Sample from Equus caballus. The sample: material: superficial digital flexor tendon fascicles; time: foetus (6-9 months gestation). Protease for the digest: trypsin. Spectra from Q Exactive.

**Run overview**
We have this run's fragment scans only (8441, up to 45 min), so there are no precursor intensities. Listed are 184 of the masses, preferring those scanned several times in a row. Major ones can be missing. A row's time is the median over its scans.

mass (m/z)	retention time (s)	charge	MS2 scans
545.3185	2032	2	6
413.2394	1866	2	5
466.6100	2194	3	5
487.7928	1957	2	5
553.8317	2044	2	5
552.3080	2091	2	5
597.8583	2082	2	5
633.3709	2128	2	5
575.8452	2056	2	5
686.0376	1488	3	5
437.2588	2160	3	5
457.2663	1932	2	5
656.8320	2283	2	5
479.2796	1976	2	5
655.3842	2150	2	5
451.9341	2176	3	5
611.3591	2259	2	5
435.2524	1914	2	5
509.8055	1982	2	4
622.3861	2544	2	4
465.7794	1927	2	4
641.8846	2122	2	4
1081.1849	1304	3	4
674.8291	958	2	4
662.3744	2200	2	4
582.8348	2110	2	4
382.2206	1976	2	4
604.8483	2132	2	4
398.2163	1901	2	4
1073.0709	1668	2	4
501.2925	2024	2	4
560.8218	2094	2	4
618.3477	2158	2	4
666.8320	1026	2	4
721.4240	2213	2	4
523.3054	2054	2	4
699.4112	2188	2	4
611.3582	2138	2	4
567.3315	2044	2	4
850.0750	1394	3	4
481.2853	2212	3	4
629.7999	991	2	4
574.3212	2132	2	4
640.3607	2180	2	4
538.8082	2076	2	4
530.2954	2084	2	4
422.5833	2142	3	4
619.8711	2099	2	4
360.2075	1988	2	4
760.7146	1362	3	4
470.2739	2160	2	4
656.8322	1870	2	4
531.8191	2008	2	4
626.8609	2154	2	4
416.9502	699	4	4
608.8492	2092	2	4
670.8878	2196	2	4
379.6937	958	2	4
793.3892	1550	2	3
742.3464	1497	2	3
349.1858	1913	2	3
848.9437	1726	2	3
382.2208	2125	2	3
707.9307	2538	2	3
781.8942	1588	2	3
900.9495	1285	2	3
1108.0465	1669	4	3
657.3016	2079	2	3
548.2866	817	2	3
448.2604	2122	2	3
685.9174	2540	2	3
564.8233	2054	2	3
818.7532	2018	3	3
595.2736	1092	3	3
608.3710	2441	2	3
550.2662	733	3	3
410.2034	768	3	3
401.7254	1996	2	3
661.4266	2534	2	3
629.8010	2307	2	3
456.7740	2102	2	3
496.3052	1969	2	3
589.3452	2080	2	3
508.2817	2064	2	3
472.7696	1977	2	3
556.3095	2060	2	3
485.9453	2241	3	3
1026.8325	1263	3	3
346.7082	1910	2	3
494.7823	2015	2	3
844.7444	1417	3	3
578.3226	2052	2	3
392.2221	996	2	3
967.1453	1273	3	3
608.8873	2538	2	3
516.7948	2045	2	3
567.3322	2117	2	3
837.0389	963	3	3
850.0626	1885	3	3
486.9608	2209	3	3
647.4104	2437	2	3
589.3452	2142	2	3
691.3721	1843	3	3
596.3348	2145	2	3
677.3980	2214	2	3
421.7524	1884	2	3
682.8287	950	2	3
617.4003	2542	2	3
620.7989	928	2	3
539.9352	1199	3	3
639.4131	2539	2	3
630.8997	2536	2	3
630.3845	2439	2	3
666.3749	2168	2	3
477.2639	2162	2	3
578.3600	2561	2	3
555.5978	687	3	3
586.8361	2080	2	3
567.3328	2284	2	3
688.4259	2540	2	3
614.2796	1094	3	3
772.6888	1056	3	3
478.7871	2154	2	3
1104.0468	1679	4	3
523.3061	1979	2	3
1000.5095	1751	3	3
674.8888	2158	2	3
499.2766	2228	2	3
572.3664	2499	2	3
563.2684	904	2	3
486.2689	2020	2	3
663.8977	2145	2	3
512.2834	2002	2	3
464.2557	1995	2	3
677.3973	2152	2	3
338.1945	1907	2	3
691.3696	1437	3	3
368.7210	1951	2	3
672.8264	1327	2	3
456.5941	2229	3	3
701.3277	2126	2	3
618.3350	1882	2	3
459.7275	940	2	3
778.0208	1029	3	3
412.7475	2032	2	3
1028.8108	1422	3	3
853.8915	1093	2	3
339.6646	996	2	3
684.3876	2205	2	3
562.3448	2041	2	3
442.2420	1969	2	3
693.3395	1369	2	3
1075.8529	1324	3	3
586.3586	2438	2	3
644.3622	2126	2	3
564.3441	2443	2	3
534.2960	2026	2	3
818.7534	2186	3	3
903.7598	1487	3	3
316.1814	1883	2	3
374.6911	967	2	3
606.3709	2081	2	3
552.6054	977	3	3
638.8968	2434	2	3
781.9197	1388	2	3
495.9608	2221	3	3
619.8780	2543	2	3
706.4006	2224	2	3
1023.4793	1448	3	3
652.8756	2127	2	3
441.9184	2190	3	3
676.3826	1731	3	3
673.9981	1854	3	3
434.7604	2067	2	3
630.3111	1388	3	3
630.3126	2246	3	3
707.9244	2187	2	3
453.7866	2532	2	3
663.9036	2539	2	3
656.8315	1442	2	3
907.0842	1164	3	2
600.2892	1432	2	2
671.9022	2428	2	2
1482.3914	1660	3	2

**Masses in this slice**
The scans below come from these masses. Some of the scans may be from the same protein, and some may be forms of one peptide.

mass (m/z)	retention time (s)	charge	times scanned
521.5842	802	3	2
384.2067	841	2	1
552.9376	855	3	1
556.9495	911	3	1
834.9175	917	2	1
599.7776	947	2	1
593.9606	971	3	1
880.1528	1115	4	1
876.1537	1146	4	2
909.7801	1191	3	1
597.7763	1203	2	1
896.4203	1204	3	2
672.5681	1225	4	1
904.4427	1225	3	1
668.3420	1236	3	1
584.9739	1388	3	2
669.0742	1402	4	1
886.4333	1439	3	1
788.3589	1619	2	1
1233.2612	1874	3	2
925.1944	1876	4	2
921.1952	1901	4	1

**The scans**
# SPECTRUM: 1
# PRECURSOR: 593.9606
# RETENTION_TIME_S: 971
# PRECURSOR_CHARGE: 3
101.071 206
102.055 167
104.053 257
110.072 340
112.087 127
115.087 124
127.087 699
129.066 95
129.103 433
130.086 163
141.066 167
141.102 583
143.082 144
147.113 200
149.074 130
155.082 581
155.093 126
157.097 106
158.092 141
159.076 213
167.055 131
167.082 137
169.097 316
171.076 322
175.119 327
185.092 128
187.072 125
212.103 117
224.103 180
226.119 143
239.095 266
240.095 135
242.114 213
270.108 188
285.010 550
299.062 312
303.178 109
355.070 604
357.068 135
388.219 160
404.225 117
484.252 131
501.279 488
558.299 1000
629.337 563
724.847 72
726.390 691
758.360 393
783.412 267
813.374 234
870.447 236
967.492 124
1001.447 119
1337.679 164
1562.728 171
Peak labels: y1 +R = 175.119, y3 +GA = 303.178, y4 +T = 404.225, y5 +P = 501.279, y6 +G = 558.299, y7 +A = 629.337, y8 +P = 726.390, y9 +G = 783.412, y10 +S = 870.447, y11 +P = 967.492, y11 2+ = 484.252, b2 +AP = 169.097, b3 +G = 226.119, b9 = 813.374, y1-NH3 = 158.092, a2 = 141.102, GPS-H2O internal = 224.103, GPS internal = 242.114, PGD internal = 270.108, Imm-E = 102.055, Imm-R-NH3 = 112.087
Proposed sequence: APGDKGETGPSGPAGPTGAR, 99%

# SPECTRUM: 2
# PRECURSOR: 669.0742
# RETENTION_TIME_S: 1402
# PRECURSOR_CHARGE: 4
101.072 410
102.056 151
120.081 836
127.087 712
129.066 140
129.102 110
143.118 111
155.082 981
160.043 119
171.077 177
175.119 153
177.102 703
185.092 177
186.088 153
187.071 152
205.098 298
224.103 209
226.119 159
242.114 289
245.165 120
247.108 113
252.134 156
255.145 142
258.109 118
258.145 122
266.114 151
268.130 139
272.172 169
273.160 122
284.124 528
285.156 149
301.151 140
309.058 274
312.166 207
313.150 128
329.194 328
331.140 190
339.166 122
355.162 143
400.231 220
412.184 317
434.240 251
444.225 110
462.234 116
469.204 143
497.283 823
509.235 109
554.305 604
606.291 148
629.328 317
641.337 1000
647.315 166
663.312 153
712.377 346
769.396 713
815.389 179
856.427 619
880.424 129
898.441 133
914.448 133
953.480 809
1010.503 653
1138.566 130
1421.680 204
Peak labels: y1 +R = 175.119, y2 +P = 272.172, y3 +G = 329.194, y4 +A = 400.231, y5 +P = 497.283, y6 +G = 554.305, y7 +S = 641.337, y8 +A = 712.377, y9 +G = 769.396, y10 +S = 856.427, y11 +P = 953.480, y12 +G = 1010.503, y13 +Q = 1138.566, y16 +PGE = 1421.680, b2 +GF = 205.098, b5 +SGL = 462.234, b7 +QG = 647.315, b10 +PPG = 898.441, y2-NH3 = 255.145, y3-NH3 = 312.166, b4-H2O = 331.140, b5-H2O = 444.225, b10-H2O = 880.424, a2 = 177.102, a5 = 434.240, GP-CO internal = 127.087, GA internal = 129.066, GP internal = 155.082, P[+15.9949]G internal = 171.077, SP internal = 185.092, QG internal = 186.088, GE internal = 187.071, GSP-H2O internal = 224.103, GPA internal = 226.119, GSP internal = 242.114, GPP internal = 252.134, EQ internal = 258.109, SGL internal = 258.145, PGE-H2O internal = 266.114, GPP[+15.9949] internal = 268.130, PGE internal = 284.124, PSGA internal = 313.150, PP[+15.9949]GS internal = 355.162, PGEQ internal = 412.184, PGEQG internal = 469.204, PGPP[+15.9949]GS internal = 509.235, Imm-Q = 101.072, Imm-E = 102.056, Imm-F = 120.081
Proposed sequence: GFSGLQGPPGPP[+15.9949]GSPGEQGPSGASGPAGPR, 30% or GFSGLQGPP[+15.9949]GPPGSPGEQGPSGASGPAGPR, 20% or GFSGLQGPPGPPGSP[+15.9949]GEQGPSGASGPAGPR, 20% or something else, 30%
These differ only in where the modification sits.

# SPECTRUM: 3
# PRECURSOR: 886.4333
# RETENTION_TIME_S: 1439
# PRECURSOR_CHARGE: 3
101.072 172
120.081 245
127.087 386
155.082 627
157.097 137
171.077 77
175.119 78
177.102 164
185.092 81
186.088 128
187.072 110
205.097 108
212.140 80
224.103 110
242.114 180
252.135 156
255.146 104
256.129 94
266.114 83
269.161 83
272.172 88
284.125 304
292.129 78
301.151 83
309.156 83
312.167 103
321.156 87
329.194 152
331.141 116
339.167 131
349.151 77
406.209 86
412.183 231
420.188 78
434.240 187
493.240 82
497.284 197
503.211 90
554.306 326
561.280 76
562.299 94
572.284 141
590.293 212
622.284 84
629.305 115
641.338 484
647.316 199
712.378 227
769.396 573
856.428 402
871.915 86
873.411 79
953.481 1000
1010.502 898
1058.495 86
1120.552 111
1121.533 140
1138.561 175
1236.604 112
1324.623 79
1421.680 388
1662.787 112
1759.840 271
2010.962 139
Peak labels: y1 +R = 175.119, y2 +P = 272.172, y3 +G = 329.194, y5 +PA = 497.284, y6 +G = 554.306, y7 +S = 641.338, y8 +A = 712.378, y9 +G = 769.396, y10 +S = 856.428, y11 +P = 953.481, y12 +G = 1010.502, y13 +Q = 1138.561, y15 +GE = 1324.623, y16 +P = 1421.680, y19 +PGS = 1662.787, y20 +P = 1759.840, y23 +PPG = 2010.962, b2 +GF = 205.097, b3 +S = 292.129, b4 +G = 349.151, b6 +LQ = 590.293, b7 +G = 647.316, b14 = 1236.604, y2-NH3 = 255.146, y3-NH3 = 312.167, y13-H2O = 1120.552, y13-NH3 = 1121.533, y20-NH3 2+ = 871.915, b4-H2O = 331.141, b6-H2O = 572.284, b7-H2O = 629.305, a2 = 177.102, a4 = 321.156, a6 = 562.299, GP-CO internal = 127.087, GP internal = 155.082, SP-CO internal = 157.097, SP internal = 185.092, QG internal = 186.088, GE internal = 187.072, PGS-H2O internal = 224.103, PGS internal = 242.114, GPP internal = 252.135, PGE-H2O internal = 266.114, PGE internal = 284.125, GPPG internal = 309.156, PPGS internal = 339.167, PGPPG internal = 406.209, PGEQ internal = 412.183, PGPPGS internal = 493.240, Imm-Q = 101.072, Imm-F = 120.081
Proposed sequence: GFSGLQGPPGPPGSPGEQGPSGASGPAGPR, 99%

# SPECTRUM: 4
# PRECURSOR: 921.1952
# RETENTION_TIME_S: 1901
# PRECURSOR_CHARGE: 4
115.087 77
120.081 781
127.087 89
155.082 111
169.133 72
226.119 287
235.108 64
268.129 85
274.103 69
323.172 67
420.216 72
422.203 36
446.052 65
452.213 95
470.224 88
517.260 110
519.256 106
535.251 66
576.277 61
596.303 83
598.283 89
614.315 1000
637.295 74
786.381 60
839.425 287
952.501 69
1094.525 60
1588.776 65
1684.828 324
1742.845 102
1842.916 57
Peak labels: y4 = 517.260, y5 +P = 614.315, y7 +PQ = 839.425, y7 2+ = 420.216, y8 +L = 952.501, b3 +TGD = 274.103, b7 = 598.283, y5-H2O = 596.303, b8-H2O = 637.295, GP-CO internal = 127.087, GP internal = 155.082, PQ internal = 226.119, FS internal = 235.108, GPP[+15.9949] internal = 268.129, PQP internal = 323.172, P[+15.9949]GPPG internal = 422.203, P[+15.9949]GPPS internal = 452.213, PP[+15.9949]GPPG internal = 519.256, Imm-F = 120.081
Proposed sequence: TGDAGPVGPP[+15.9949]GPPGPPGPP[+15.9949]GPPSGGFDFSFLPQPP[+15.9949]QEK, 10% or TGDAGPVGPP[+15.9949]GPP[+15.9949]GPPGPPGPPSGGFDFSFLPQPP[+15.9949]QEK, 10% or TGDAGPVGPP[+15.9949]GPPGPP[+15.9949]GPPGPPSGGFDFSFLPQPP[+15.9949]QEK, 10% or something else, 70%
These differ only in where the modification sits.

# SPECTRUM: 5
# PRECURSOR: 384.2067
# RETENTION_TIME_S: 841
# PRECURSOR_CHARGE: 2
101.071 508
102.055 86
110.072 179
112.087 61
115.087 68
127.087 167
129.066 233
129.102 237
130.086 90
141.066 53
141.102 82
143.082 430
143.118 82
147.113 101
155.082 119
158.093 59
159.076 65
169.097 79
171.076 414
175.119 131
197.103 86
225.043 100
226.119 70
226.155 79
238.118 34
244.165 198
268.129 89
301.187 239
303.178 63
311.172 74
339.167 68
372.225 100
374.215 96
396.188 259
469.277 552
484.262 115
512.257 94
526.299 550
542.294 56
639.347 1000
Peak labels: y1 +K = 147.113, y2 +P = 244.165, y3 +G = 301.187, y4 +A = 372.225, y5 +P = 469.277, y6 +G = 526.299, y7 +P[+15.9949] = 639.347, b2 +GA = 129.066, b5 +P[+15.9949]GP = 396.188, y1-H2O = 129.102, y1-NH3 = 130.086, y2-H2O = 226.155, a2 = 101.071, GP-CO internal = 127.087, PA-CO internal = 141.102, P[+15.9949]G-CO internal = 143.082, GP internal = 155.082, PA internal = 169.097, P[+15.9949]G internal = 171.076, GPA internal = 226.119, P[+15.9949]GP internal = 268.129, AP[+15.9949]GP internal = 339.167
Proposed sequence: GAP[+15.9949]GPAGPK, 70% or something else, 30%

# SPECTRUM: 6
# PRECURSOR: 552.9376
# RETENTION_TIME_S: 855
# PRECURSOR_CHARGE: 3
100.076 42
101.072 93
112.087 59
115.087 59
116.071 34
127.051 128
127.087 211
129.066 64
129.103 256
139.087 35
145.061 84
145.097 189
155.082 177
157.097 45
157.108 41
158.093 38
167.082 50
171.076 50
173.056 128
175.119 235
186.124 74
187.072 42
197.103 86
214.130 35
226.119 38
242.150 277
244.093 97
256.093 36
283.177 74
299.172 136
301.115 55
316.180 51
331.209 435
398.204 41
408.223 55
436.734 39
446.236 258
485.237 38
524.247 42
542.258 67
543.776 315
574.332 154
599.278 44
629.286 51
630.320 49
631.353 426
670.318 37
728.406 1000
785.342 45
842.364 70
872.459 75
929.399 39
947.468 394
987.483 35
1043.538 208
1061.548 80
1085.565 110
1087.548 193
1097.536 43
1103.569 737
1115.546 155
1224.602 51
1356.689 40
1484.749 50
Peak labels: y1 +R = 175.119, y3 +GV = 331.209, y4 +D = 446.236, y5 +K = 574.332, y6 +G = 631.353, y6 2+ = 316.180, y7 +P = 728.406, y8 2+ +S = 408.223, y9 +G = 872.459, y9 2+ = 436.734, y10 +D = 987.483, y12 +GA = 1115.546, y14 +P[+15.9949]K = 1356.689, y16 +AG = 1484.749, b2 +GD = 173.056, b3 +A = 244.093, b4 +G = 301.115, b6 +P[+15.9949]K = 542.258, b7 +G = 599.278, b8 +A = 670.318, b9 +D = 785.342, b10 +G = 842.364, b11 +S = 929.399, y1-H2O = 157.108, y1-NH3 = 158.093, y10-H2O 2+ = 485.237, y12-H2O = 1097.536, b6-H2O = 524.247, a2 = 145.061, AG-CO internal = 101.072, PG-CO internal = 127.087, AG internal = 129.066, GV-CO internal = 129.103, PG internal = 155.082, GV internal = 157.097, GP[+15.9949] internal = 171.076, KG internal = 186.124, DA internal = 187.072, P[+15.9949]K internal = 242.150, PGK internal = 283.177, GP[+15.9949]K internal = 299.172, PGKD internal = 398.204, Imm-R-NH3 = 112.087
Proposed sequence: GDAGP[+15.9949]KGADGSPGKDGVR, 70% or something else, 30%

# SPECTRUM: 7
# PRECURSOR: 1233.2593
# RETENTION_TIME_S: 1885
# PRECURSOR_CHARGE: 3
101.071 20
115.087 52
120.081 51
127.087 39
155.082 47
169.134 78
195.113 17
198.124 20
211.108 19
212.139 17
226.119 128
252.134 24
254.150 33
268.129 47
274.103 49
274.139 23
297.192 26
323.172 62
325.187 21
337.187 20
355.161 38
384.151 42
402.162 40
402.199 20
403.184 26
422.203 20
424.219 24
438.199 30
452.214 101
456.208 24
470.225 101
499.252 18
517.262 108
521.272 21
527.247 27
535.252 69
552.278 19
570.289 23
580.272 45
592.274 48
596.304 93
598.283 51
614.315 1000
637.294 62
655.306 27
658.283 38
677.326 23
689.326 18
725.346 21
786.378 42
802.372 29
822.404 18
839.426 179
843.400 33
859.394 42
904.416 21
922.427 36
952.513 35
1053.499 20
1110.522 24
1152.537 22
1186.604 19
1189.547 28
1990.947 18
Peak labels: y4 = 517.262, y5 +P = 614.315, y7 +PQ = 839.426, y8 +L = 952.513, y10 +SF = 1186.604, y18 = 1990.947, b3 +TGD = 274.103, b5 +AG = 402.162, b7 +PV = 598.283, b8 +G = 655.306, b11 +PP[+15.9949]G = 922.427, b14 +PP[+15.9949]G = 1189.547, y4-H2O = 499.252, y5-H2O = 596.304, y6-NH3 = 725.346, y7-NH3 = 822.404, b5-H2O = 384.151, b7-H2O = 580.272, b8-H2O = 637.294, b11-H2O = 904.416, a7 = 570.289, GP-CO internal = 127.087, GP internal = 155.082, PP internal = 195.113, PQ-CO internal = 198.124, PP[+15.9949] internal = 211.108, PQ internal = 226.119, GPP internal = 252.134, GPV internal = 254.150, GPP[+15.9949] internal = 268.129, PQP internal = 323.172, AGPV internal = 325.187, P[+15.9949]GPPG internal = 422.203, P[+15.9949]GPP[+15.9949]G internal = 438.199, PVGPP[+15.9949]G internal = 521.272, PP[+15.9949]GPP[+15.9949]G internal = 535.252, Imm-Q = 101.071, Imm-F = 120.081
Proposed sequence: TGDAGPVGPP[+15.9949]GPP[+15.9949]GPP[+15.9949]GPPGPPSGGFDFSFLPQPP[+15.9949]QEK, 20% or TGDAGPVGPP[+15.9949]GPP[+15.9949]GPPGPP[+15.9949]GPPSGGFDFSFLPQPP[+15.9949]QEK, 20% or something else, 60%
These differ only in where the modification sits.

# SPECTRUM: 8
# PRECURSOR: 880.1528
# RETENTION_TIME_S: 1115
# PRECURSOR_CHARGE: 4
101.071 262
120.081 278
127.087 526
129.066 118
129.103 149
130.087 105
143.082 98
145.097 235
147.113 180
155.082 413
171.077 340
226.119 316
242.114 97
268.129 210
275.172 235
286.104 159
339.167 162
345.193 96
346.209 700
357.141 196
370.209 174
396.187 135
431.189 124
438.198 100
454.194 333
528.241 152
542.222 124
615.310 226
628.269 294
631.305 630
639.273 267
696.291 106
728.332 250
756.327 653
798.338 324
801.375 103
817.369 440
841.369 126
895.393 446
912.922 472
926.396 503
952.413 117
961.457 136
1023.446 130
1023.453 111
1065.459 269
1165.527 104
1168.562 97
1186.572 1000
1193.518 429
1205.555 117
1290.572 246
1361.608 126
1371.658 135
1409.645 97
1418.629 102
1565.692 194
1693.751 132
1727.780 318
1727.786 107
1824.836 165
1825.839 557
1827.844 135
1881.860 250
Peak labels: y1 +K = 147.113, y3 +GA = 275.172, y4 +A = 346.209, y7 +P[+15.9949]GD = 631.305, y9 +GE = 817.369, y13 = 1186.572, y15 +GQ = 1371.658, y19 = 1727.786, y20 +P = 1824.836, y20 2+ = 912.922, y21 +G = 1881.860, b2 +GA = 129.066, b3 +P[+15.9949] = 242.114, b8 = 756.327, b10 +P[+15.9949]G = 926.396, b11 +P = 1023.446, b13 +P[+15.9949]G = 1193.518, b14 +P = 1290.572, b15 +A = 1361.608, b16 +G = 1418.629, b17 +F = 1565.692, b19 +AG = 1693.751, y1-H2O = 129.103, y1-NH3 = 130.087, y13-H2O = 1168.562, b24-NH3 2+ = 1065.459, a2 = 101.071, a8 = 728.332, a13 = 1165.527, GP-CO internal = 127.087, P[+15.9949]G-CO internal = 143.082, GP internal = 155.082, P[+15.9949]G internal = 171.077, GPA internal = 226.119, P[+15.9949]GP internal = 268.129, P[+15.9949]GD internal = 286.104, P[+15.9949]GPA internal = 339.167, AP[+15.9949]GD internal = 357.141, P[+15.9949]GAK internal = 370.209, P[+15.9949]GPAG internal = 396.187, P[+15.9949]GPP[+15.9949]G internal = 438.198, PP[+15.9949]GAD internal = 454.194, P[+15.9949]GADGQ internal = 542.222, P[+15.9949]GDRGE internal = 628.269, Imm-F = 120.081
Proposed sequence: GAP[+15.9949]GDRGEP[+15.9949]GPP[+15.9949]GPAGFAGPP[+15.9949]GADGQP[+15.9949]GAKGEP[+15.9949]GDAGAK, 65% or something else, 35%

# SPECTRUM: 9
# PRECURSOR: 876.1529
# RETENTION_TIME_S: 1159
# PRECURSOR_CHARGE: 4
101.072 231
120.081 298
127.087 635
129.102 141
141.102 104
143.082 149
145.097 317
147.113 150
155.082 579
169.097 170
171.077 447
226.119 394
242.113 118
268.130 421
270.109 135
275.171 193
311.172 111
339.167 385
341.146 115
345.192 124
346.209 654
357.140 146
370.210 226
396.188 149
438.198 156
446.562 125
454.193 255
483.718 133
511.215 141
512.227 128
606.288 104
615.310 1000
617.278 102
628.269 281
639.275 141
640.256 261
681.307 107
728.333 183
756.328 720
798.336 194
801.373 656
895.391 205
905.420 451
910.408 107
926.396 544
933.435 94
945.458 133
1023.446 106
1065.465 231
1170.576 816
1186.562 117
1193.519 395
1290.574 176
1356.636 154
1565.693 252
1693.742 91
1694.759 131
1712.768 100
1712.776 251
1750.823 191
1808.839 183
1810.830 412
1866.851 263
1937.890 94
Peak labels: y1 +K = 147.113, y3 +GA = 275.171, y4 +A = 346.209, y7 +PGD = 615.310, y9 +GE = 801.373, y13 = 1170.576, y20 = 1808.839, y21 2+ +G = 933.435, b3 +GAP[+15.9949] = 242.113, b8 = 756.328, b10 +P[+15.9949]G = 926.396, b11 +P = 1023.446, b11 2+ = 512.227, b13 +P[+15.9949]G = 1193.519, b14 +P = 1290.574, b15 2+ +A = 681.307, b17 +GF = 1565.693, b19 +AG = 1693.742, y1-H2O = 129.102, y19-NH3 = 1694.759, b24-NH3 2+ = 1065.465, a2 = 101.072, a8 = 728.333, GP-CO internal = 127.087, PA-CO internal = 141.102, P[+15.9949]G-CO internal = 143.082, GP internal = 155.082, PA internal = 169.097, P[+15.9949]G internal = 171.077, GPA internal = 226.119, P[+15.9949]GP internal = 268.130, PGD internal = 270.109, P[+15.9949]GPA internal = 339.167, GEPG internal = 341.146, AP[+15.9949]GD internal = 357.140, P[+15.9949]GAK internal = 370.210, P[+15.9949]GPAG internal = 396.188, P[+15.9949]GPP[+15.9949]G internal = 438.198, PP[+15.9949]GAD internal = 454.193, PP[+15.9949]GADG internal = 511.215, P[+15.9949]GDRGE internal = 628.269, Imm-F = 120.081
Proposed sequence: GAP[+15.9949]GDRGEP[+15.9949]GPP[+15.9949]GPAGFAGPP[+15.9949]GADGQP[+15.9949]GAKGEPGDAGAK, 35% or something else, 65%

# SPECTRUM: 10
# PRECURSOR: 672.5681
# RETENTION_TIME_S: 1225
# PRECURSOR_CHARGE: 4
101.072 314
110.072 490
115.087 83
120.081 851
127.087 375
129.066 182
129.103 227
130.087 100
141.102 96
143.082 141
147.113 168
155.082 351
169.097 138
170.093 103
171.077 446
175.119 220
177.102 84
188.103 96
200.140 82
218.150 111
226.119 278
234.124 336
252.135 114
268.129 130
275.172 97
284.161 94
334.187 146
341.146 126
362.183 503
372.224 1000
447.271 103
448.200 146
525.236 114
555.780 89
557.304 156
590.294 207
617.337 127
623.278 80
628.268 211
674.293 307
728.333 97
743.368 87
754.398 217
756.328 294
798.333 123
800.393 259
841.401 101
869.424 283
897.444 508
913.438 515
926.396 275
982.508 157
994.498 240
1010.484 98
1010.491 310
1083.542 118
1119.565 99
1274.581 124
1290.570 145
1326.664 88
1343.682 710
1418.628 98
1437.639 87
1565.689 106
Peak labels: y1 +K = 147.113, y2 +A = 218.150, y3 +G = 275.172, y4 +P = 372.224, y6 +GQ = 557.304, y8 +AD = 743.368, y9 +G = 800.393, y10 +P = 897.444, y11 +P = 994.498, b2 +GA = 129.066, b8 = 756.328, b10 +P[+15.9949]G = 926.396, b14 = 1290.570, b16 +AG = 1418.628, b17 +F = 1565.689, y1-H2O = 129.103, y1-NH3 = 130.087, y2-H2O = 200.140, a2 = 101.072, a8 = 728.333, GPA internal = 226.119, GPP internal = 252.135, P[+15.9949]GP internal = 268.129, PGAD internal = 341.146, P[+15.9949]GDRGE internal = 628.268, Imm-F = 120.081
Proposed sequence: GAP[+15.9949]GDRGEP[+15.9949]GPP[+15.9949]GPAGFAGPPGADGQPGAK, 60% or GAP[+15.9949]GDRGEP[+15.9949]GPPGPAGFAGPP[+15.9949]GADGQPGAK, 5% or something else, 35%
These differ only in where the modification sits.

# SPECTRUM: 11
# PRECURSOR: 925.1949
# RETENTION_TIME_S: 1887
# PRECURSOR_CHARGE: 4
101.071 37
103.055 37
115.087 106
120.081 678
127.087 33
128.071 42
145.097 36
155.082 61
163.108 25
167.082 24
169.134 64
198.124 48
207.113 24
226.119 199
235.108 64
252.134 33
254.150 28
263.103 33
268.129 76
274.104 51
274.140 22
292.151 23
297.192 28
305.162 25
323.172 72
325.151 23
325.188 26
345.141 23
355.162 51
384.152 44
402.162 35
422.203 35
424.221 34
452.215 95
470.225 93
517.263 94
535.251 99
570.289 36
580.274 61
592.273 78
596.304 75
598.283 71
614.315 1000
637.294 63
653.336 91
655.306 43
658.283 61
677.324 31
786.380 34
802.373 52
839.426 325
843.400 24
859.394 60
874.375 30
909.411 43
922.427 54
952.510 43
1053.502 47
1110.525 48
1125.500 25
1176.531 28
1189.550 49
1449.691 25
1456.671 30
Peak labels: none made
Proposed sequence: none found

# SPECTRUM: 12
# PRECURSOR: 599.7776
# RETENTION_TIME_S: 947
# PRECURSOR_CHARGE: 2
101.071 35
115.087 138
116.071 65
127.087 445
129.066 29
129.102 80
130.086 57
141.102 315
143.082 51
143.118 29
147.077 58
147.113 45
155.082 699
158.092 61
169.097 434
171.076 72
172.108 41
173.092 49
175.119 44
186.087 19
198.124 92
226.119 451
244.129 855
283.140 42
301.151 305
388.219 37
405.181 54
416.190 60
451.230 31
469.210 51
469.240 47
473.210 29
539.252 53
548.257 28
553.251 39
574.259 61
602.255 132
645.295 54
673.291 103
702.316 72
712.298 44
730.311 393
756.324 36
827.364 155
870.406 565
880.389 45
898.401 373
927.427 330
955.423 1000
Peak labels: y2 +AG = 147.077, y3 +P = 244.129, y4 +G = 301.151, y6 +PA = 469.240, b4 = 416.190, b5 +G = 473.210, b6 +E = 602.255, b7 +A = 673.291, b8 +G = 730.311, b9 +P = 827.364, b10 +A = 898.401, b11 +G = 955.423, y2-H2O = 129.066, y3-H2O = 226.119, y4-H2O = 283.140, b8-H2O = 712.298, b9-H2O 2+ = 405.181, b10-H2O = 880.389, b11-H2O 2+ = 469.210, b13-H2O 2+ = 553.251, a6 = 574.259, a7 = 645.295, a8 = 702.316, a10 = 870.406, a11 = 927.427, GP-CO internal = 127.087, PA-CO internal = 141.102, GP internal = 155.082, PA internal = 169.097
Proposed sequence: SGDRGEAGPAGPAG, 99%

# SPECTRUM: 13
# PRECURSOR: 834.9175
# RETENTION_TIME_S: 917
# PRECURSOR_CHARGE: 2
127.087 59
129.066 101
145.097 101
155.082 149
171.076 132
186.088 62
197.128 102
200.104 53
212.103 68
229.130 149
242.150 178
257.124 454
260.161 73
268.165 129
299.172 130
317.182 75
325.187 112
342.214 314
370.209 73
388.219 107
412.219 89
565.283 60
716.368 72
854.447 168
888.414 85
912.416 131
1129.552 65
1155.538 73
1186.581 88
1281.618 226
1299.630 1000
Peak labels: y2 +P[+15.9949]K = 260.161, y3 +G = 317.182, y4 +A = 388.219, y7 +RGD = 716.368, y9 +GD = 888.414, y11 +P[+15.9949]K = 1129.552, y11 2+ = 565.283, y12 +G = 1186.581, y13 +P[+15.9949] = 1299.630, b2 +GA = 129.066, b3 +A = 200.104, b4 +G = 257.124, b5 +L = 370.209, b14 = 1281.618, y2-H2O = 242.150, y3-H2O = 299.172, a4 = 229.130, a5 = 342.214, P[+15.9949]G internal = 171.076, P[+15.9949]GP[+15.9949]K internal = 412.219
Proposed sequence: GAAGLP[+15.9949]GP[+15.9949]KGDRGDAGP[+15.9949]K, 75% or something else, 25%

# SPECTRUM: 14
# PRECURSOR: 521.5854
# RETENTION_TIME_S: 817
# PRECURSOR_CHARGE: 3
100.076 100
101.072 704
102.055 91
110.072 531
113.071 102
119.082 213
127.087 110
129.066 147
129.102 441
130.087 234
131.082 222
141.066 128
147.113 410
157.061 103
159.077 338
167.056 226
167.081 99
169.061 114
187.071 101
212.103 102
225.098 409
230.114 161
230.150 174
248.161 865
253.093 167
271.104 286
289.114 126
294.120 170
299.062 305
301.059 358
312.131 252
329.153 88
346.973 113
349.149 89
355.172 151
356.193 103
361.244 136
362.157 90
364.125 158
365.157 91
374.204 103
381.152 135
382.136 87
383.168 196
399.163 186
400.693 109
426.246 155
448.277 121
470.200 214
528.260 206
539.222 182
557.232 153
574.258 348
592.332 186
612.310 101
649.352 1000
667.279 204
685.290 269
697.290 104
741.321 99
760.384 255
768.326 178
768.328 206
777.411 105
Peak labels: y1 +K = 147.113, y2 +T = 248.161, y3 +I = 361.244, y4 +S = 448.277, y6 +GS = 592.332, y7 +G = 649.352, y8 +Q = 777.411, b2 +AS = 159.077, b4 +SH = 383.168, b5 +S = 470.200, b6 +S = 557.232, b7 +Q = 685.290, y1-H2O = 129.102, y1-NH3 = 130.087, y2-H2O = 230.150, y8-NH3 = 760.384, b2-H2O = 141.066, b4-H2O = 365.157, b6-H2O = 539.222, b7-H2O = 667.279, b8-H2O = 768.328, a2 = 131.082, a4 = 355.172, QT-H2O internal = 212.103, SH internal = 225.098, QT internal = 230.114, GGSS internal = 289.114, SSH-H2O internal = 294.120, SSH internal = 312.131, SSHS internal = 399.163, Imm-Q = 101.072, Imm-H = 110.072
Proposed sequence: ASSHSSQTQGGSSITK, 99%

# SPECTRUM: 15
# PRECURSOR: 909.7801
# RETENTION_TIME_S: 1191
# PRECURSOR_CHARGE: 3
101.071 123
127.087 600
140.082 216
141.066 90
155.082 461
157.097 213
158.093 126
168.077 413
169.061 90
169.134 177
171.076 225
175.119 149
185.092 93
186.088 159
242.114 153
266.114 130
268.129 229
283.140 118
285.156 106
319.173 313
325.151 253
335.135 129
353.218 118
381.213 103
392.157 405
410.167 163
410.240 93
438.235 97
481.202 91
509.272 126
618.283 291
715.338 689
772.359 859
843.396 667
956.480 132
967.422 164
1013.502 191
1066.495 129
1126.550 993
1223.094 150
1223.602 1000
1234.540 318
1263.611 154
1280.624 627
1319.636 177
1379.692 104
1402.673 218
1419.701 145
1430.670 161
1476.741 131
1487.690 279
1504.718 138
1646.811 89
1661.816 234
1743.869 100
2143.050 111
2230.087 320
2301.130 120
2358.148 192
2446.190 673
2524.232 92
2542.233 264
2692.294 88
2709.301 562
Peak labels: y1 +R = 175.119, y3 +SG = 319.173, y6 +P[+15.9949]GE = 618.283, y7 +P = 715.338, y8 +G = 772.359, y9 +A = 843.396, y10 +L = 956.480, y11 +G = 1013.502, y12 +P[+15.9949] = 1126.550, y13 +P = 1223.602, y14 +G = 1280.624, y15 +V = 1379.692, y16 +P = 1476.741, y18 +P[+15.9949]G = 1646.811, y19 +P = 1743.869, y23 = 2143.050, y24 +S = 2230.087, y25 +A = 2301.130, y26 +G = 2358.148, y27 2+ +S = 1223.094, y28 +P = 2542.233, b2 +QG = 186.088, b3 +P = 283.140, b17 = 1504.718, y28-H2O = 2524.232, b2-H2O = 168.077, b2-NH3 = 169.061, b3-NH3 = 266.114, b5-NH3 = 410.167, b6-NH3 = 481.202, b11-NH3 = 967.422, b14-NH3 = 1234.540, b16-NH3 = 1430.670, b17-NH3 = 1487.690, a1 = 101.071, a2 = 158.093, GP-CO internal = 127.087, GP internal = 155.082, VG internal = 157.097, P[+15.9949]G internal = 171.076, PS internal = 185.092, GPS internal = 242.114, GPP[+15.9949] internal = 268.129, GPP[+15.9949]G internal = 325.151, PP[+15.9949]GL internal = 381.213, PP[+15.9949]GLAG internal = 509.272
Proposed sequence: QGPSGASGERGPP[+15.9949]GPVGPP[+15.9949]GLAGPP[+15.9949]GESGR, 70% or something else, 30%

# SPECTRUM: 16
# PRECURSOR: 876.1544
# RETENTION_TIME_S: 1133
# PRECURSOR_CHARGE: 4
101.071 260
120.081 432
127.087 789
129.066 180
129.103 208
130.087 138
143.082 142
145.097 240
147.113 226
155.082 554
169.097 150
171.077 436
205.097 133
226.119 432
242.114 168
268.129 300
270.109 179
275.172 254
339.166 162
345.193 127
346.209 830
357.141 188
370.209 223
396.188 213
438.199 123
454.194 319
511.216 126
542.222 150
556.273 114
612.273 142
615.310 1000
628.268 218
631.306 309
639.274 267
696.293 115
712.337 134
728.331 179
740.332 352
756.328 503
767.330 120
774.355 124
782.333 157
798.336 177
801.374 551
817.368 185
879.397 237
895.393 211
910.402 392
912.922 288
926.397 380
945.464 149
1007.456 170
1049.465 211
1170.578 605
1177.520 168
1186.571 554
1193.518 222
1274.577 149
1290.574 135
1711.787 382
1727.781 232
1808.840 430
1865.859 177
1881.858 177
Peak labels: y1 +K = 147.113, y3 +GA = 275.172, y4 +A = 346.209, y7 +P[+15.9949]GD = 631.306, y9 +GE = 817.368, y10 +K = 945.464, y13 +P[+15.9949]GA = 1186.571, y19 = 1727.781, y20 2+ +P = 912.922, y21 +G = 1881.858, b2 +GA = 129.066, b3 +P[+15.9949] = 242.114, b8 = 756.328, b10 +PG = 910.402, b11 +P = 1007.456, b13 +P[+15.9949]G = 1177.520, b14 +P = 1274.577, y1-H2O = 129.103, y1-NH3 = 130.087, b20-NH3 2+ = 879.397, a2 = 101.071, a8 = 728.331, GPA internal = 226.119, GPP[+15.9949] internal = 268.129, P[+15.9949]GPA internal = 339.166, AP[+15.9949]GD internal = 357.141, P[+15.9949]GAK internal = 370.209, P[+15.9949]GPAG internal = 396.188, PP[+15.9949]GAD internal = 454.194, PP[+15.9949]GADG internal = 511.216, P[+15.9949]GADGQ internal = 542.222, P[+15.9949]GAKGE internal = 556.273, P[+15.9949]GDRGE internal = 628.268, Imm-F = 120.081
Proposed sequence: GAP[+15.9949]GDRGEPGPP[+15.9949]GPAGFAGPP[+15.9949]GADGQP[+15.9949]GAKGEP[+15.9949]GDAGAK, 20% or GAPGDRGEP[+15.9949]GPP[+15.9949]GPAGFAGPP[+15.9949]GADGQP[+15.9949]GAKGEP[+15.9949]GDAGAK, 10% or something else, 70%
These differ only in where the modification sits.

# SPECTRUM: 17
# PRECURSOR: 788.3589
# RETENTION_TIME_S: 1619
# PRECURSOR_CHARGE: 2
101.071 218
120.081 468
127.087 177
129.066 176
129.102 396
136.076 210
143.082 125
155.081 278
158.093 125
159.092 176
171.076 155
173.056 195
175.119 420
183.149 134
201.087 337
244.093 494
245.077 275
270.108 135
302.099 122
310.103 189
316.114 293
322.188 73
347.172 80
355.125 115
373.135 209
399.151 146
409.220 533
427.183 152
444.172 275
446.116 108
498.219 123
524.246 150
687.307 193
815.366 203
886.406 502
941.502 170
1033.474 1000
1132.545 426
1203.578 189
Peak labels: y1 +R = 175.119, y2 +F = 322.188, y3 +S = 409.220, y4 +D = 524.246, y5 +Y = 687.307, y6 +Q = 815.366, y7 +A = 886.406, y8 +F = 1033.474, y9 +V = 1132.545, y10 +A = 1203.578, b2 +AG = 129.066, b3 +D = 244.093, b4 +E = 373.135, b5 +A = 444.172, y1-NH3 = 158.093, b4-H2O = 355.125, a2 = 101.071, GD internal = 173.056, EA internal = 201.087, DE internal = 245.077, GDE internal = 302.099, DEA internal = 316.114, FAQ internal = 347.172, Imm-F = 120.081, Imm-Y = 136.076
Proposed sequence: AGDEAVFAQYDSFR, 99%

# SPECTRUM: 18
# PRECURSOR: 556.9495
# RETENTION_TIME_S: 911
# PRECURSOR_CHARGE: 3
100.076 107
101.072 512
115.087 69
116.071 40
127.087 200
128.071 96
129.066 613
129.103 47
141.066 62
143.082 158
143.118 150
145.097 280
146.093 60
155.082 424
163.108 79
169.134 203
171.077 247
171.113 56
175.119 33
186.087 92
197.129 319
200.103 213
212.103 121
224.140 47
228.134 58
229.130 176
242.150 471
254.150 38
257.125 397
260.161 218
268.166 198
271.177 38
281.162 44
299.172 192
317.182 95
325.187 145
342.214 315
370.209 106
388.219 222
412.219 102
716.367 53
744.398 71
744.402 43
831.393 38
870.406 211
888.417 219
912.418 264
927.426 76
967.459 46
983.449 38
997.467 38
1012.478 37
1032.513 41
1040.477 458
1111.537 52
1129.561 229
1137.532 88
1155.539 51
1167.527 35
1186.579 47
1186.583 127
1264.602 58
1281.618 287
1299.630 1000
Peak labels: y2 +P[+15.9949]K = 260.161, y3 +G = 317.182, y4 +A = 388.219, y7 +RGD = 716.367, y8 +D = 831.393, y9 +G = 888.417, y11 +P[+15.9949]K = 1129.561, y12 +G = 1186.583, y13 +P[+15.9949] = 1299.630, b2 +GA = 129.066, b3 +A = 200.103, b4 +G = 257.125, b5 +L = 370.209, b14 = 1281.618, y1-H2O = 129.103, y2-H2O = 242.150, y3-H2O = 299.172, y9-H2O = 870.406, b14-NH3 = 1264.602, a2 = 101.072, a4 = 229.130, a5 = 342.214, AA-CO internal = 115.087, AA internal = 143.082, GL-CO internal = 143.118, P[+15.9949]G internal = 171.077, GL internal = 171.113, P[+15.9949]GP[+15.9949]K internal = 412.219
Proposed sequence: GAAGLP[+15.9949]GP[+15.9949]KGDRGDAGP[+15.9949]K, 75% or something else, 25%

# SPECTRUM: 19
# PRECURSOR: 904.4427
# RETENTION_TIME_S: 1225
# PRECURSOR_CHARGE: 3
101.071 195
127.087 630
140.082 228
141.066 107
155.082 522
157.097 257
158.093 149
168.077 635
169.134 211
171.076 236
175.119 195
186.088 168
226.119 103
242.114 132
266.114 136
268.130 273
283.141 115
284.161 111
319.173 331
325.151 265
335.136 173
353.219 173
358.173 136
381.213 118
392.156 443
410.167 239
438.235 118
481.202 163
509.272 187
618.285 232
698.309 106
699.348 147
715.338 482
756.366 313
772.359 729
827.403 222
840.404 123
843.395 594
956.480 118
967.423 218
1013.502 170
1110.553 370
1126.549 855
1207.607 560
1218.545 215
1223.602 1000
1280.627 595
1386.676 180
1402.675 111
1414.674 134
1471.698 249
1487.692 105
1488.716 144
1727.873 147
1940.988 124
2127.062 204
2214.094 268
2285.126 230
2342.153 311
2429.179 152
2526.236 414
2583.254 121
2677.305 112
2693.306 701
Peak labels: y1 +R = 175.119, y3 +SG = 319.173, y6 +P[+15.9949]GE = 618.285, y7 +P = 715.338, y7 2+ = 358.173, y8 +G = 772.359, y9 +A = 843.395, y10 +L = 956.480, y11 +G = 1013.502, y12 +P[+15.9949] = 1126.549, y13 +P = 1223.602, y14 +G = 1280.627, y19 = 1727.873, y21 +RG = 1940.988, y23 +GE = 2127.062, y24 +S = 2214.094, y25 +A = 2285.126, y26 +G = 2342.153, y27 +S = 2429.179, y28 +P = 2526.236, y29 +G = 2583.254, b2 +QG = 186.088, b3 +P = 283.141, b17 = 1488.716, y7-NH3 = 698.309, b2-H2O = 168.077, b3-NH3 = 266.114, b5-NH3 = 410.167, b6-NH3 = 481.202, b11-NH3 = 967.423, b14-NH3 = 1218.545, b16-NH3 = 1414.674, b17-NH3 = 1471.698, a1 = 101.071, a2 = 158.093, GP-CO internal = 127.087, GP internal = 155.082, VG internal = 157.097, P[+15.9949]G internal = 171.076, AGP internal = 226.119, GPS internal = 242.114, GPP[+15.9949] internal = 268.130, P[+15.9949]GL internal = 284.161, GPP[+15.9949]G internal = 325.151, PP[+15.9949]GL internal = 381.213, PP[+15.9949]GLAG internal = 509.272
Proposed sequence: QGPSGASGERGPPGPVGPP[+15.9949]GLAGPP[+15.9949]GESGR, 70% or something else, 30%

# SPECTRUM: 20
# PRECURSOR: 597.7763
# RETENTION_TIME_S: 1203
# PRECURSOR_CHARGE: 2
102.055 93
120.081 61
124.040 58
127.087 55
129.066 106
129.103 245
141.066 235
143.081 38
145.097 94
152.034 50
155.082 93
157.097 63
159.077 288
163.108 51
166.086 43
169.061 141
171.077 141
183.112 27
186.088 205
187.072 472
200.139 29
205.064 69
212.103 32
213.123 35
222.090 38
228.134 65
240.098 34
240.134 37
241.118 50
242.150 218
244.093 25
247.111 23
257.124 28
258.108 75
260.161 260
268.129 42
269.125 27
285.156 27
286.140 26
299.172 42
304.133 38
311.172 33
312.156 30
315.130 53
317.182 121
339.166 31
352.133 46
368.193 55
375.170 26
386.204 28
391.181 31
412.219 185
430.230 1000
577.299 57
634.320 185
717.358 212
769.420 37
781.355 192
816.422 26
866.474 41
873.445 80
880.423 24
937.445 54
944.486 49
Peak labels: y2 +P[+15.9949]K = 260.161, y3 +G = 317.182, y4 +P[+15.9949] = 430.230, y5 +F = 577.299, y6 +G = 634.320, y1-H2O = 129.103, y2-H2O = 242.150, y3-H2O = 299.172, y4-H2O = 412.219, GFP[+15.9949]G internal = 375.170, Imm-F = 120.081
Proposed sequence: GFPGDSGFP[+15.9949]GP[+15.9949]K, 40% or something else, 60%

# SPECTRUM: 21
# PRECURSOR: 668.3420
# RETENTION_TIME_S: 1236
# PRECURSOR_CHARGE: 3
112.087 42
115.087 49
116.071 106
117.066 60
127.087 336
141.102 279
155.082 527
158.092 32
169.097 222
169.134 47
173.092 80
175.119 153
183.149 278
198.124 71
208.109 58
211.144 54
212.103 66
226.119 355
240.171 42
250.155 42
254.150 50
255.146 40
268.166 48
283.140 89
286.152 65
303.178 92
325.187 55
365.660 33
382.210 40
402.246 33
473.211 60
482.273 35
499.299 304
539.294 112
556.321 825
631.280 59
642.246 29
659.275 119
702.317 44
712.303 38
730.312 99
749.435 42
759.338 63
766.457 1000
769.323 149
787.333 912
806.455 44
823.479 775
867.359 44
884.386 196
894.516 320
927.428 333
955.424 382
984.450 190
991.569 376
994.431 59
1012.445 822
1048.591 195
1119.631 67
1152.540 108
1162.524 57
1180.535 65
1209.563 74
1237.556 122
Peak labels: y1 +R = 175.119, y3 +GA = 303.178, y4 +V = 402.246, y5 +P = 499.299, y5 2+ = 250.155, y6 +G = 556.321, y8 +PI = 766.457, y9 +G = 823.479, y10 +A = 894.516, y11 +P = 991.569, y12 +G = 1048.591, y13 +A = 1119.631, b4 = 473.211, b6 +GE = 659.275, b7 +A = 730.312, b7 2+ = 365.660, b8 +G = 787.333, b9 +P = 884.386, b10 +A = 955.424, b11 +G = 1012.445, b13 +PA = 1180.535, b14 +G = 1237.556, y1-NH3 = 158.092, y3-NH3 = 286.152, y5-NH3 = 482.273, y6-NH3 = 539.294, y8-NH3 = 749.435, y9-NH3 = 806.455, b6-NH3 = 642.246, b7-H2O = 712.303, b8-H2O = 769.323, b9-NH3 = 867.359, b11-H2O = 994.431, b13-H2O = 1162.524, a1 = 117.066, a6 = 631.280, a7 = 702.317, a8 = 759.338, a10 = 927.428, a11 = 984.450, a13 = 1152.540, a14 = 1209.563, GP-CO internal = 127.087, PA-CO internal = 141.102, GP internal = 155.082, PA internal = 169.097, PI-CO internal = 183.149, PI internal = 211.144, AGP internal = 226.119, GPV internal = 254.150, GPI internal = 268.166, GPAG internal = 283.140, GPIG internal = 325.187, Imm-R-NH3 = 112.087
Proposed sequence: [+57.0215]-SGDRGEAGPAGPAGPIGPVGAR, 70% or something else, 30%

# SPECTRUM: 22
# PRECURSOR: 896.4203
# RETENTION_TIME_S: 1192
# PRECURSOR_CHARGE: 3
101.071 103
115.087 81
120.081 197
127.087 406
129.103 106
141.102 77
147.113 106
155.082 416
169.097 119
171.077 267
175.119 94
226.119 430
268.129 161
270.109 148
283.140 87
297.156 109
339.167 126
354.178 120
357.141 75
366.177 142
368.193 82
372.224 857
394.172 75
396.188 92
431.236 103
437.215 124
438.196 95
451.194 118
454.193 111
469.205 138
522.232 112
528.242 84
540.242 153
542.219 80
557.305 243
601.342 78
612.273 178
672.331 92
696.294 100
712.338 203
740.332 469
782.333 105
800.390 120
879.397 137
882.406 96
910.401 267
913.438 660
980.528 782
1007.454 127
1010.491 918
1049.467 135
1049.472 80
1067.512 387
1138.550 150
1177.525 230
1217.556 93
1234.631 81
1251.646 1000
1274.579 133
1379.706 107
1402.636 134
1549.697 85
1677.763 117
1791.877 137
Peak labels: y1 +K = 147.113, y4 +PGA = 372.224, y6 +GQ = 557.305, y7 +D = 672.331, y9 +GA = 800.390, y10 +P[+15.9949] = 913.438, y11 +P = 1010.491, y12 +G = 1067.512, y13 +A = 1138.550, b3 +GAP = 226.119, b4 +G = 283.140, b8 = 740.332, b10 +P[+15.9949]G = 910.401, b11 +P = 1007.454, b13 +P[+15.9949]G = 1177.525, b14 +P = 1274.579, b16 +AG = 1402.636, b17 +F = 1549.697, b19 +AG = 1677.763, y1-H2O = 129.103, b20-NH3 2+ = 879.397, a2 = 101.071, a8 = 712.338, a10 = 882.406, PG-CO internal = 127.087, AP-CO internal = 141.102, PG internal = 155.082, AP internal = 169.097, P[+15.9949]G internal = 171.077, P[+15.9949]GP internal = 268.129, PGD internal = 270.109, P[+15.9949]GPA internal = 339.167, QPGA internal = 354.178, GEP[+15.9949]G internal = 357.141, P[+15.9949]GPAG internal = 396.188, P[+15.9949]GPP[+15.9949]G internal = 438.196, PP[+15.9949]GAD internal = 454.193, P[+15.9949]GADGQ internal = 542.219, PGDRGE internal = 612.273, Imm-F = 120.081
Proposed sequence: GAPGDRGEP[+15.9949]GPP[+15.9949]GPAGFAGPP[+15.9949]GADGQPGAK, 70% or something else, 30%

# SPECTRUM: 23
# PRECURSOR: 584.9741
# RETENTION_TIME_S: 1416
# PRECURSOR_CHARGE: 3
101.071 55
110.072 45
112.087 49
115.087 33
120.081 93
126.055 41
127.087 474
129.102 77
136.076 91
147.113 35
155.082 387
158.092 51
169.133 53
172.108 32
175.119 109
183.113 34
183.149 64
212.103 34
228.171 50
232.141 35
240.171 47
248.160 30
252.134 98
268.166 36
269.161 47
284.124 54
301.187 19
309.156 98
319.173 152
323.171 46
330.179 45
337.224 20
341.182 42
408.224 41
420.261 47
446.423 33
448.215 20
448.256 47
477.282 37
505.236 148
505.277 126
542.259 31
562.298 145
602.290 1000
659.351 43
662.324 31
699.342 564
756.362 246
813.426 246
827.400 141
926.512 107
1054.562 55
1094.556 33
Peak labels: y1 +R = 175.119, y2 +G = 232.141, y3 +S = 319.173, y4 +E = 448.215, y5 +G = 505.236, y6 +P = 602.290, y7 +P = 699.342, y8 +G = 756.362, y9 +A = 827.400, y12 +PGL = 1094.556, b2 +GP = 155.082, b3 +P = 252.134, b4 +G = 309.156, b6 +PV = 505.277, b7 +G = 562.298, b8 +P = 659.351, b10 +PG = 813.426, b11 +L = 926.512, b13 +AG = 1054.562, y1-NH3 = 158.092, a2 = 127.087, a6 = 477.282, PGL internal = 268.166, PGE internal = 284.124, AGPP internal = 323.171, PGPVG internal = 408.224, PPGPV internal = 448.256, Imm-R-NH3 = 112.087
Proposed sequence: GPPGPVGPPGLAGPPGESGR, 98%

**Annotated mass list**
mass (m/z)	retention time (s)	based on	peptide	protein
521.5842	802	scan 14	ASSHSSQTQGGSSITK	LMNA
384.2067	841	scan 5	GAP[+15.9949]GPAGPK (uncertain)	COL1A1, if the peptide is right
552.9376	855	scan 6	GDAGP[+15.9949]KGADGSPGKDGVR (uncertain)	COL1A1, if the peptide is right
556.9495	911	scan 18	GAAGLP[+15.9949]GP[+15.9949]KGDRGDAGP[+15.9949]K (uncertain)	COL1A1, if the peptide is right
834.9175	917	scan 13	GAAGLP[+15.9949]GP[+15.9949]KGDRGDAGP[+15.9949]K (uncertain)	COL1A1, if the peptide is right
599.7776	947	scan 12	SGDRGEAGPAGPAG	COL1A1
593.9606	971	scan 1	APGDKGETGPSGPAGPTGAR	COL1A1
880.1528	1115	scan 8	GAP[+15.9949]GDRGEP[+15.9949]GPP[+15.9949]GPAGFAGPP[+15.9949]GADGQP[+15.9949]GAKGEP[+15.9949]GDAGAK (uncertain)	COL1A1, if the peptide is right
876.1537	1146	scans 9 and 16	GAP[+15.9949]GDRGEP[+15.9949]GPP[+15.9949]GPAGFAGPP[+15.9949]GADGQP[+15.9949]GAKGEPGDAGAK (only a guess)	COL1A1, if the peptide is right
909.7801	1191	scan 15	QGPSGASGERGPP[+15.9949]GPVGPP[+15.9949]GLAGPP[+15.9949]GESGR (uncertain)	COL1A1, if the peptide is right
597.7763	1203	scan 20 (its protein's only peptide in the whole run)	GFPGDSGFP[+15.9949]GP[+15.9949]K (only a guess)	COL4A6, if the peptide is right (rests on one peptide)
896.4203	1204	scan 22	GAPGDRGEP[+15.9949]GPP[+15.9949]GPAGFAGPP[+15.9949]GADGQPGAK (uncertain)	COL1A1, if the peptide is right
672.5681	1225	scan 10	GAP[+15.9949]GDRGEP[+15.9949]GPP[+15.9949]GPAGFAGPPGADGQPGAK (uncertain)	COL1A1, if the peptide is right
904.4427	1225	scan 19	QGPSGASGERGPPGPVGPP[+15.9949]GLAGPP[+15.9949]GESGR (uncertain)	COL1A1, if the peptide is right
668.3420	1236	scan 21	[+57.0215]-SGDRGEAGPAGPAGPIGPVGAR (uncertain)	COL1A1, if the peptide is right
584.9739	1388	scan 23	GPPGPVGPPGLAGPPGESGR	COL1A1
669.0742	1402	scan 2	GFSGLQGPPGPP[+15.9949]GSPGEQGPSGASGPAGPR (only a guess)	COL1A1, if the peptide is right
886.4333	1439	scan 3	GFSGLQGPPGPPGSPGEQGPSGASGPAGPR	COL1A1
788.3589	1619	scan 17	AGDEAVFAQYDSFR	TNXB
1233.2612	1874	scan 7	TGDAGPVGPP[+15.9949]GPP[+15.9949]GPP[+15.9949]GPPGPPSGGFDFSFLPQPP[+15.9949]QEK (only a guess)	COL1A1, if the peptide is right
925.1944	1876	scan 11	no label	-
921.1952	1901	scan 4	TGDAGPVGPP[+15.9949]GPPGPPGPP[+15.9949]GPPSGGFDFSFLPQPP[+15.9949]QEK (only a guess)	COL1A1, if the peptide is right

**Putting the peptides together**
- Scans 1, 3, 12 and 23: 4 peptides of Collagen type I alpha 1 chain (COL1A1, A0A9L0RB71). These scans cover residues 768-787, 986-1005, 1054-1067 and 1103-1132 of its 1455 residues. Scans 2, 4, 5, 6, 7, 8, 9, 10, 13, 15, 16, 18, 19, 21 and 22 may belong here too.